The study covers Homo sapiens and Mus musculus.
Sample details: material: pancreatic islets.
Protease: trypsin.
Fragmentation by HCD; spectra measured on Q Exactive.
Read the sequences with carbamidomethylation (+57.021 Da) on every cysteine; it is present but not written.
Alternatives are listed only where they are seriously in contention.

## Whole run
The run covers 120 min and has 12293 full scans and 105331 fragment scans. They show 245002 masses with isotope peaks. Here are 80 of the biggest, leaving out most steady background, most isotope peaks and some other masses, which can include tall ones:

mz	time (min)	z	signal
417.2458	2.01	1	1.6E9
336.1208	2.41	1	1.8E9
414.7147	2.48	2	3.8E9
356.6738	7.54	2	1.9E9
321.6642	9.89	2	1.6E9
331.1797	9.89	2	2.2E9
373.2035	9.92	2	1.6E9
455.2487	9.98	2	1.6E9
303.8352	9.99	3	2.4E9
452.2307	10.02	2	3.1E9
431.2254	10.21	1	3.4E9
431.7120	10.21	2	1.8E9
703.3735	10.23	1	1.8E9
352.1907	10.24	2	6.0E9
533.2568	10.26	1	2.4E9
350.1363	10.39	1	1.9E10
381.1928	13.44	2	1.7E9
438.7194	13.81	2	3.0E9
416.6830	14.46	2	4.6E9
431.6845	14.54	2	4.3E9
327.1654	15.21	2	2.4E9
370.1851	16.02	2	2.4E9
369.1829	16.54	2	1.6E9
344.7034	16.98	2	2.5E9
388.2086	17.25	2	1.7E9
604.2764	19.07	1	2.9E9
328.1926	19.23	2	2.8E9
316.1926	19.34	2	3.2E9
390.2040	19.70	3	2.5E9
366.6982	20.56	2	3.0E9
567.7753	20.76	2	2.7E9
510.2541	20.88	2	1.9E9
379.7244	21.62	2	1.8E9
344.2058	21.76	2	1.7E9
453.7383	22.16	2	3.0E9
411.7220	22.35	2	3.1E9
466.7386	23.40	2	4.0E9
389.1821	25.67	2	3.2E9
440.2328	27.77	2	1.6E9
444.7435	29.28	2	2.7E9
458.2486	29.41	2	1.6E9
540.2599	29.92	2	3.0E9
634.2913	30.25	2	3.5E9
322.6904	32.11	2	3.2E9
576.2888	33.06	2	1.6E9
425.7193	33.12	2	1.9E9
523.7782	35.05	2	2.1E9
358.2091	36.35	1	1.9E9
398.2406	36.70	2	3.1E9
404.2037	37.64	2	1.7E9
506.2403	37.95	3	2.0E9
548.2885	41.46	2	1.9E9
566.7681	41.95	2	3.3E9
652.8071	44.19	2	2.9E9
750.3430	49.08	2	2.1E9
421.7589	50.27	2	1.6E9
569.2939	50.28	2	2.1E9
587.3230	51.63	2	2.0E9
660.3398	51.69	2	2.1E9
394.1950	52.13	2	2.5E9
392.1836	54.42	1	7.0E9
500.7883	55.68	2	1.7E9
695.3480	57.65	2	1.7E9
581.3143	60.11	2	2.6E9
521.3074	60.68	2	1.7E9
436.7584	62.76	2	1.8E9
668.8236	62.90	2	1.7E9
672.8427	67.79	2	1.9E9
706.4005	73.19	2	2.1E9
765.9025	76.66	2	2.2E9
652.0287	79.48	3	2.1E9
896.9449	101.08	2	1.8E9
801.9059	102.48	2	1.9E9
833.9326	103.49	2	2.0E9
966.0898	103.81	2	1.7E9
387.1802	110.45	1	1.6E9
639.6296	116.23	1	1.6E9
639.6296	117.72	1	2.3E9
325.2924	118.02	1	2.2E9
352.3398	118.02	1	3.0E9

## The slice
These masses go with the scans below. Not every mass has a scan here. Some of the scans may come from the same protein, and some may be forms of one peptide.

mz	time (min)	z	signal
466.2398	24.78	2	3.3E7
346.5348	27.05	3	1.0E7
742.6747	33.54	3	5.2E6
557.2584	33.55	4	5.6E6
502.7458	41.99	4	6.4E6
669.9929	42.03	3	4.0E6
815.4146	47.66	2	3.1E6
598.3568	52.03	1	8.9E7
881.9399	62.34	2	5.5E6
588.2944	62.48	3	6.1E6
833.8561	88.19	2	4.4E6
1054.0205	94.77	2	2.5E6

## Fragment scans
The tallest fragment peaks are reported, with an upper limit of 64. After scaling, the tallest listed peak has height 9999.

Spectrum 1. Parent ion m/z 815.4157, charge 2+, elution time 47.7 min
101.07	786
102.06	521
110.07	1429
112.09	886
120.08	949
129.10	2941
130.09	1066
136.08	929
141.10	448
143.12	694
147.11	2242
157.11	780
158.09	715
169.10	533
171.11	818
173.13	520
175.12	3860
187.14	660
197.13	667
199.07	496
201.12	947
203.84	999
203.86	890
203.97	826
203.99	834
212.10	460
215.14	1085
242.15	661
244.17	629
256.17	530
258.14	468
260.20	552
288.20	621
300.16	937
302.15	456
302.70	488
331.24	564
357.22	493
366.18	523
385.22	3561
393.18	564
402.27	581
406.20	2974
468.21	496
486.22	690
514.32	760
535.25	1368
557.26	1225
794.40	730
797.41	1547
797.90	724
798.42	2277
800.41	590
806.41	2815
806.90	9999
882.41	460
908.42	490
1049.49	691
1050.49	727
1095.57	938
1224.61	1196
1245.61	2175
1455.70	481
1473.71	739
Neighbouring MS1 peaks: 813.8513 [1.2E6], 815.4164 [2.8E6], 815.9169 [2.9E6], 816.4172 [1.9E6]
Possible peptides: {"RVEGPGSLGLEESGSR": 0.90}
Fragment annotation: 175.12 y(1); 406.20 y(4); 535.25 y(5); 1245.61 y(13); 1473.71 y(15); 256.17 b(2); 385.22 b(3); 1095.57 b(11); 1224.61 b(12); 1455.70 b(15); 157.11 y(1)-H2O; 158.09 y(1)-NH3; 302.15 y(3)-NH3; 357.22 a(3); 806.41 parent-H2O++; 806.90 parent-NH3++; 143.12 internal LG-CO; 171.11 internal LG; 173.13 internal SL-CO; 201.12 internal SL; 212.10 internal GPG; 258.14 internal GSL; 300.16 internal GLE; 102.06 imm. E; 112.09 imm. R-NH3

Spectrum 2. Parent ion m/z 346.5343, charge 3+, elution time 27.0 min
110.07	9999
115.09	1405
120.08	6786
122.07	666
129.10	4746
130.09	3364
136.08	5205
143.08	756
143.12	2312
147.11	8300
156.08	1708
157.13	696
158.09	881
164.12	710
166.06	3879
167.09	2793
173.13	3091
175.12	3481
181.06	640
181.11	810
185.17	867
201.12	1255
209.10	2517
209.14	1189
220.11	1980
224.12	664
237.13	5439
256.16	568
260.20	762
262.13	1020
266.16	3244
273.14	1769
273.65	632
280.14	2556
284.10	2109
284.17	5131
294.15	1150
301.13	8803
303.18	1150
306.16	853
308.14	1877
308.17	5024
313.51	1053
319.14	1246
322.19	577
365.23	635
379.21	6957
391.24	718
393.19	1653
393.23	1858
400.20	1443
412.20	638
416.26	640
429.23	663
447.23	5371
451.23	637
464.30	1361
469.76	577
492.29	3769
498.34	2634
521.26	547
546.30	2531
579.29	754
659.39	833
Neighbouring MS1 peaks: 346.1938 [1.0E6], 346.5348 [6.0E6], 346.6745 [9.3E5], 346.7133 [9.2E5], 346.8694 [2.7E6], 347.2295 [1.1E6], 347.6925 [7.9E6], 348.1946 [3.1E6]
Possible peptides: {"VHAALVYHK": 0.99}
Fragment annotation: 147.11 y(1); 284.17 y(2); 447.23 y(3); 224.12 y(3)++; 546.30 y(4); 273.65 y(4)++; 659.39 y(5); 469.76 y(8)++; 313.51 y(8)+++; 237.13 b(2); 308.17 b(3); 379.21 b(4); 492.29 b(5); 129.10 y(1)-H2O; 130.09 y(1)-NH3; 266.16 y(2)-H2O; 429.23 y(3)-H2O; 209.14 a(2); 464.30 a(5); 115.09 internal AA-CO; 143.08 internal AA; 181.11 internal HA-CO; 209.10 internal HA; 256.16 internal AAL; 273.14 internal YH-CO; 280.14 internal HAA; 301.13 internal YH; 400.20 internal VYH; 110.07 imm. H; 136.08 imm. Y

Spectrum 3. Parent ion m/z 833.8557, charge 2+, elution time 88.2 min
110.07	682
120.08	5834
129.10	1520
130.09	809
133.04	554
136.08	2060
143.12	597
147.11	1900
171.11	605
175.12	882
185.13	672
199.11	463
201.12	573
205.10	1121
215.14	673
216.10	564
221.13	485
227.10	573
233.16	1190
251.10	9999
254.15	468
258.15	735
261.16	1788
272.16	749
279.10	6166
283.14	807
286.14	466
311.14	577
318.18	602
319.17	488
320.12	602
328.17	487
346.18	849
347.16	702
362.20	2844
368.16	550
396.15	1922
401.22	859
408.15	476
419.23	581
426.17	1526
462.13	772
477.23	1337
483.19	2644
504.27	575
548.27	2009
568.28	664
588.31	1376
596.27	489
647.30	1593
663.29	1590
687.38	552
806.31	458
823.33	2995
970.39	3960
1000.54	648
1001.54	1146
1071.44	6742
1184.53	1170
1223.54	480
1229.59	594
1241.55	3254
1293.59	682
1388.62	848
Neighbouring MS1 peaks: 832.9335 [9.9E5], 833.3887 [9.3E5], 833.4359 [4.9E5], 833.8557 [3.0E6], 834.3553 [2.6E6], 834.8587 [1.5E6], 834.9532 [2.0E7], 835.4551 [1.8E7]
Possible peptides: {"DYFGLTFCDADSQK": 0.99}
Fragment annotation: 147.11 y(1); 362.20 y(3); 477.23 y(4); 548.27 y(5); 663.29 y(6); 823.33 y(7); 970.39 y(8); 1071.44 y(9); 1184.53 y(10); 1241.55 y(11); 1388.62 y(12); 279.10 b(2); 426.17 b(3); 483.19 b(4); 596.27 b(5); 129.10 y(1)-H2O; 130.09 y(1)-NH3; 258.15 y(2)-NH3; 806.31 y(7)-NH3; 1223.54 y(11)-H2O; 408.15 b(3)-H2O; 251.10 a(2); 143.12 internal GL-CO; 171.11 internal GL; 205.10 internal FG; 215.14 internal LT; 216.10 internal SQ; 254.15 internal GLT-H2O; 272.16 internal GLT; 283.14 internal YF-CO; 311.14 internal YF; 318.18 internal FGL; 368.16 internal YFG; 419.23 internal FGLT; 462.13 internal CDAD; 120.08 imm. F; 133.04 imm. C(cam); 136.08 imm. Y

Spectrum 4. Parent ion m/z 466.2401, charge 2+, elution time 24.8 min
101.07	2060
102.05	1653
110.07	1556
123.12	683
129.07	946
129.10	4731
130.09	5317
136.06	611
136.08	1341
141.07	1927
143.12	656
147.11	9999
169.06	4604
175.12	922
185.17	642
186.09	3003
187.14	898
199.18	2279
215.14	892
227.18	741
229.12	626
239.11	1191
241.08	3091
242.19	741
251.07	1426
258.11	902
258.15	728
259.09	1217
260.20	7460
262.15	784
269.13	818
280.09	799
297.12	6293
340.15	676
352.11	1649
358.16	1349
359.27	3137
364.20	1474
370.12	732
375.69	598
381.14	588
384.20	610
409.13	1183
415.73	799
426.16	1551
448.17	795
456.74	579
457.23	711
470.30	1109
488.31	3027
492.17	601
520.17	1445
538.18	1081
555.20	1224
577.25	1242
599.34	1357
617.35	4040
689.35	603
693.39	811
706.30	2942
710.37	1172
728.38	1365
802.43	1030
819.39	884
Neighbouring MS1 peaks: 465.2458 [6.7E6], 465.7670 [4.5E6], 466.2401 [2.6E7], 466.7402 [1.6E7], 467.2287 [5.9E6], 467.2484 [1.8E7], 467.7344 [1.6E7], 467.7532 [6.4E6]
Possible peptides: {"EGQEEVLK": 0.99}
Fragment annotation: 147.11 y(1); 260.20 y(2); 359.27 y(3); 488.31 y(4); 617.35 y(5); 802.43 y(7); 129.10 y(1)-H2O; 130.09 y(1)-NH3; 242.19 y(2)-H2O; 470.30 y(4)-H2O; 599.34 y(5)-H2O; 728.38 y(6)-NH3; 364.20 y(6)-H2O++; 169.06 b(2)-H2O; 297.12 b(3)-H2O; 426.16 b(4)-H2O; 555.20 b(5)-H2O; 102.05 a(1); 457.23 parent-H2O++; 186.09 internal GQ; 229.12 internal EV; 241.08 internal EE-H2O; 258.11 internal QE; 259.09 internal EE; 340.15 internal EEV-H2O; 358.16 internal EEV; 101.07 imm. Q

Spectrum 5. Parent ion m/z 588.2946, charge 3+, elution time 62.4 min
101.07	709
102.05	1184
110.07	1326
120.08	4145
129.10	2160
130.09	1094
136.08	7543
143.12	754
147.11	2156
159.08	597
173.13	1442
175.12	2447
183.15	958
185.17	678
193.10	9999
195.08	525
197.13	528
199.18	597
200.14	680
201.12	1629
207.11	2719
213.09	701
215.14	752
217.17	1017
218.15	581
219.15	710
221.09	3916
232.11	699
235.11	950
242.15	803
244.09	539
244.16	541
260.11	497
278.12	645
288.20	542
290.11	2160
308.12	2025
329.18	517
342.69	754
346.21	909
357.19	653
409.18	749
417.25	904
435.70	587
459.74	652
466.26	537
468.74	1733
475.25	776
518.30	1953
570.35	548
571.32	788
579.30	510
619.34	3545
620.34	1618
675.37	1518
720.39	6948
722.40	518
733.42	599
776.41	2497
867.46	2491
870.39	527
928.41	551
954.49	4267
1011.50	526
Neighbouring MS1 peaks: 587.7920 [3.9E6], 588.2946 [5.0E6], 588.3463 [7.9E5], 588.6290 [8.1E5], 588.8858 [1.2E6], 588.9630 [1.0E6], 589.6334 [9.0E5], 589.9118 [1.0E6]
Possible peptides: {"LQDDSVETVTSIEQAK": 0.90}
Fragment annotation: 147.11 y(1); 218.15 y(2); 346.21 y(3); 475.25 y(4); 675.37 y(6); 776.41 y(7); 242.15 b(2); 129.10 y(1)-H2O; 130.09 y(1)-NH3; 200.14 y(2)-H2O; 201.12 y(2)-NH3; 329.18 a(3); 101.07 imm. Q; 102.05 imm. E

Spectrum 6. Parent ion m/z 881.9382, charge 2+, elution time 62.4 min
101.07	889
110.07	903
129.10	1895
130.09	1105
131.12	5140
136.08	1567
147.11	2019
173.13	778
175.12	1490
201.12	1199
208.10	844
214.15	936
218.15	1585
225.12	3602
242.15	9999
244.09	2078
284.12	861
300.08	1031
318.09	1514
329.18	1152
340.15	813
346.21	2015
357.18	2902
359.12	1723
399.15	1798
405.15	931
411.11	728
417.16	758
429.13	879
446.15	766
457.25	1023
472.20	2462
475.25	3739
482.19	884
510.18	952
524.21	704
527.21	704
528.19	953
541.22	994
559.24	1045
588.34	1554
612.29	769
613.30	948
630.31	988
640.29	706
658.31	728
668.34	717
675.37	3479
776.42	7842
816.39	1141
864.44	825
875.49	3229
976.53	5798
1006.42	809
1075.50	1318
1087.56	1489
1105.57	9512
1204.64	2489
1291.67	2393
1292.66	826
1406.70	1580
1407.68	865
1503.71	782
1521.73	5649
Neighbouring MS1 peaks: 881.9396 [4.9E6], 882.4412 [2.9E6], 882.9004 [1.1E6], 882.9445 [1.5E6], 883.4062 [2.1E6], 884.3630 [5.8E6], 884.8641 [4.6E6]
The same neutral mass as scan 5, at another charge and at about the same time. The peaks in common include scan 5's b(2), y(1), y(2), y(3), y(4), y(6) and y(7).
Possible peptides: {"LQDDSVETVTSIEQAK": 0.99}
Fragment annotation: 147.11 y(1); 218.15 y(2); 346.21 y(3); 475.25 y(4); 588.34 y(5); 675.37 y(6); 776.42 y(7); 875.49 y(8); 976.53 y(9); 1105.57 y(10); 1204.64 y(11); 1291.67 y(12); 1406.70 y(13); 1521.73 y(14); 242.15 b(2); 357.18 b(3); 472.20 b(4); 559.24 b(5); 658.31 b(6); 129.10 y(1)-H2O; 130.09 y(1)-NH3; 201.12 y(2)-NH3; 457.25 y(4)-H2O; 1087.56 y(10)-H2O; 1503.71 y(14)-H2O; 816.39 y(15)-H2O++; 225.12 b(2)-NH3; 340.15 b(3)-NH3; 541.22 b(5)-H2O; 640.29 b(6)-H2O; 214.15 a(2); 329.18 a(3); 630.31 a(6); 244.09 internal QD; 300.08 internal DDS-H2O; 318.09 internal DDS; 359.12 internal QDD; 417.16 internal DDSV; 446.15 internal QDDS; 101.07 imm. Q

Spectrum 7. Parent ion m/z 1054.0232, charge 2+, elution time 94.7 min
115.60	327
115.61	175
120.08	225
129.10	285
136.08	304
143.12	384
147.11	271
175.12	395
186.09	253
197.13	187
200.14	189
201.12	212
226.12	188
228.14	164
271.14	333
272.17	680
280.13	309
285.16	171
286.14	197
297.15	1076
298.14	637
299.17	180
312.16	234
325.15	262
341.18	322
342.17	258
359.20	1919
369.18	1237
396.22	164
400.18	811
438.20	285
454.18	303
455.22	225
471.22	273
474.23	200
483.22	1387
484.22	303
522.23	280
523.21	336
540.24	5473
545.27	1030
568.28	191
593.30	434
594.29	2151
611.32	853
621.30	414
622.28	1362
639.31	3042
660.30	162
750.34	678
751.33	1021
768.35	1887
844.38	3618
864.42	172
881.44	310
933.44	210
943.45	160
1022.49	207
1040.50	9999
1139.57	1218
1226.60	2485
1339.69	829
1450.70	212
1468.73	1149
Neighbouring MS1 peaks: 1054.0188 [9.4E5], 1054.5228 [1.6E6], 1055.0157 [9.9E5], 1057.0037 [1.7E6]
Possible peptides: {"(-17.03)-QSVANGVEISVPVPSDADSPR": 0.99}
Fragment annotation: 175.12 y(1); 272.17 y(2); 359.20 y(3); 474.23 y(4); 545.27 y(5); 660.30 y(6); 844.38 y(8); 943.45 y(9); 1040.50 y(10); 1139.57 y(11); 1226.60 y(12); 1339.69 y(13); 1468.73 y(14); 298.14 b(3); 369.18 b(4); 483.22 b(5); 540.24 b(6); 639.31 b(7); 768.35 b(8); 881.44 b(9); 342.17 y(3)-NH3; 1022.49 y(10)-H2O; 280.13 b(3)-H2O; 522.23 b(6)-H2O; 523.21 b(6)-NH3; 621.30 b(7)-H2O; 622.28 b(7)-NH3; 750.34 b(8)-H2O; 751.33 b(8)-NH3; 864.42 b(9)-NH3; 341.18 a(4); 455.22 a(5); 611.32 a(7); 186.09 internal AN; 197.13 internal VP; 201.12 internal IS; 271.14 internal NGV; 285.16 internal VAN; 286.14 internal GVE; 400.18 internal NGVE

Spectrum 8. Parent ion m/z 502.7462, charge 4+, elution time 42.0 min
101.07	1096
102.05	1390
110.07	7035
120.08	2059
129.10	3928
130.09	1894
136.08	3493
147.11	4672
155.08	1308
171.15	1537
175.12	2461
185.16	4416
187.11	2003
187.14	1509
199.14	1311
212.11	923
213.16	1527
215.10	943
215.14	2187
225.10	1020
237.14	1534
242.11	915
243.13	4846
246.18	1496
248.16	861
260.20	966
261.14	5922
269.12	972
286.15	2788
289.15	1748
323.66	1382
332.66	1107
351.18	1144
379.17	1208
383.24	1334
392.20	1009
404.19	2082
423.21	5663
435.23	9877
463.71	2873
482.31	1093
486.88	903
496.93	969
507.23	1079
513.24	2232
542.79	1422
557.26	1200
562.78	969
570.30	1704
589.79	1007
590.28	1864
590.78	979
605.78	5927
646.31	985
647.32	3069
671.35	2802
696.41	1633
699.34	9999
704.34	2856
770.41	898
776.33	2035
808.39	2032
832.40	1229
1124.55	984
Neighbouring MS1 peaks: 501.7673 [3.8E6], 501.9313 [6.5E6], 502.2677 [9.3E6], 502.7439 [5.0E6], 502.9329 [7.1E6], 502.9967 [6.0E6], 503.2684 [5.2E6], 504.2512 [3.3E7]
Possible peptides: {"ERGLGGEVPGSHQGPDPYR": 0.99}
Fragment annotation: 175.12 y(1); 435.23 y(3); 647.32 y(5); 704.34 y(6); 832.40 y(7); 557.26 y(10)++; 605.78 y(11)++; 404.19 y(11)+++; 286.15 b(2); 570.30 b(6); 699.34 b(7); 646.31 y(12)-H2O++; 269.12 b(2)-NH3; 102.05 a(1); 671.35 a(7); 242.11 internal PGS; 379.17 internal PGSH; 507.23 internal PGSHQ; 101.07 imm. Q; 110.07 imm. H; 136.08 imm. Y
Another precursor seems to contribute: ERHPGSFDVVHVK [z=3] - 147.11 y(1); 246.18 y(2); 383.24 y(3); 423.21 b(3); 482.31 y(4); 696.41 y(6); 1124.55 b(10)

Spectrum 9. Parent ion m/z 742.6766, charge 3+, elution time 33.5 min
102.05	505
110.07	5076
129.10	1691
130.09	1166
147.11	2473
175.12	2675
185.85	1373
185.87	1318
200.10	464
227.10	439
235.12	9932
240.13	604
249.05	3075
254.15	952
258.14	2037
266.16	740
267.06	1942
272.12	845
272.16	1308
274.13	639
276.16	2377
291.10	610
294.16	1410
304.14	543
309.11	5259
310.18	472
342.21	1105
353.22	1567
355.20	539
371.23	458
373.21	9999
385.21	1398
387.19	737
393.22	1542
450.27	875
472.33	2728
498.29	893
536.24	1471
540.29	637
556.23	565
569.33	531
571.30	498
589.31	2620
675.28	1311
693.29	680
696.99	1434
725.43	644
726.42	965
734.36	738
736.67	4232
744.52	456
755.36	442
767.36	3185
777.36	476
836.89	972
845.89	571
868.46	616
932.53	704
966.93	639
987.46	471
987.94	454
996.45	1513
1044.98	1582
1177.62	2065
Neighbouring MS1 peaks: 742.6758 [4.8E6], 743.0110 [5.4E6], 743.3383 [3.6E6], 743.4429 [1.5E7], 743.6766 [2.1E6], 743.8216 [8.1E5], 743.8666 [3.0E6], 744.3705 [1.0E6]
Possible peptides: {"HPSQQDTRPAEQSLDMEEK": 0.90}
Fragment annotation: 147.11 y(1); 276.16 y(2); 536.24 y(4); 767.36 y(13)++; 996.45 y(17)++; 1044.98 y(18)++; 696.99 y(18)+++; 235.12 b(2); 693.29 b(6); 845.89 b(15)++; 129.10 y(1)-H2O; 130.09 y(1)-NH3; 258.14 y(2)-H2O; 387.19 y(3)-H2O; 987.46 y(17)-H2O++; 987.94 y(17)-NH3++; 304.14 b(3)-H2O; 675.28 b(6)-H2O; 836.89 b(15)-H2O++; 966.93 b(17)-H2O++; 294.16 a(3); 736.67 parent-H2O+++; 556.23 internal PSQQD; 102.05 imm. E; 110.07 imm. H

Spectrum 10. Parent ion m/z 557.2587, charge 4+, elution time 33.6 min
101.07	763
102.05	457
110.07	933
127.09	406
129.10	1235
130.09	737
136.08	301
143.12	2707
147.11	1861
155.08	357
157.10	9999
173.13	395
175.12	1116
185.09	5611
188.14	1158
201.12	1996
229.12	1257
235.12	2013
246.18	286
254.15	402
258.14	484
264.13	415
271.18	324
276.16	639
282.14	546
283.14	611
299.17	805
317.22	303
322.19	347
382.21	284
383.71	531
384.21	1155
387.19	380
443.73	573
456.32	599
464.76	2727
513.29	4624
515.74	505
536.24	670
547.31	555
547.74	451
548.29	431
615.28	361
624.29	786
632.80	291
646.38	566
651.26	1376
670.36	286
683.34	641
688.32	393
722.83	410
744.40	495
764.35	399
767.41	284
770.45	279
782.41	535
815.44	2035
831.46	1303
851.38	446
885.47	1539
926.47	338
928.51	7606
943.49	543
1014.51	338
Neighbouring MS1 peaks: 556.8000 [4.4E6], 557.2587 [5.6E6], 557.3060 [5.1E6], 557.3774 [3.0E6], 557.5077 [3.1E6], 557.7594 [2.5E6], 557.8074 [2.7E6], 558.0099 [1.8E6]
The same neutral mass as scan 9, at another charge and at about the same time. Shared peaks include scan 9's b(2), y(1), y(2) and y(4).
Possible peptides: {"HPSQQDTRPAEQSLDMEEK": 0.90}
Fragment annotation: 147.11 y(1); 276.16 y(2); 536.24 y(4); 651.26 y(5); 764.35 y(6); 851.38 y(7); 235.12 b(2); 624.29 b(11)++; 688.32 b(12)++; 129.10 y(1)-H2O; 130.09 y(1)-NH3; 258.14 y(2)-H2O; 387.19 y(3)-H2O; 515.74 b(9)-NH3++; 615.28 b(11)-H2O++; 722.83 b(13)-H2O++; 101.07 imm. Q; 102.05 imm. E; 110.07 imm. H
Another precursor seems to contribute: SPPGQVTEAVK [z=2] - 185.09 b(2); 246.18 y(2); 282.14 b(3); 317.22 y(3); 547.31 y(5); 646.38 y(6); 831.46 y(8); 928.51 y(9)

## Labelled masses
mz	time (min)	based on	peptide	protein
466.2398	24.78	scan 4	EGQEEVLK	SMARCC2
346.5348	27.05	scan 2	VHAALVYHK	PPP1R8
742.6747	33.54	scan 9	HPSQQDTRPAEQSLDMEEK	EPB41L1
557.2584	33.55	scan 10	HPSQQDTRPAEQSLDMEEK	EPB41L1
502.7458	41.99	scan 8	ERGLGGEVPGSHQGPDPYR	TMEM205
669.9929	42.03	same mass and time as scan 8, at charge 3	ERGLGGEVPGSHQGPDPYR	TMEM205
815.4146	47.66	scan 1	RVEGPGSLGLEESGSR	PPP1R8
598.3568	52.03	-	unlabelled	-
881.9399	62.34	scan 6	LQDDSVETVTSIEQAK	FNTB
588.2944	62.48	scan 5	LQDDSVETVTSIEQAK	FNTB
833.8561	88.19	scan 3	DYFGLTFCDADSQK	EPB41L1
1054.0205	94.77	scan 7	(-17.03)-QSVANGVEISVPVPSDADSPR	AP1M2

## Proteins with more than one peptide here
- Scans 1 and 2: 2 peptides of Nuclear inhibitor of protein phosphatase 1 (PPP1R8, Q12972). These scans cover residues 70-78 and 237-252 of its 351 residues.
- Scans 3, 9 and 10: 2 peptides of Band 4.1-like protein 1 (EPB41L1, Q9H4G0). These scans cover residues 48-66 and 136-149 of its 881 residues.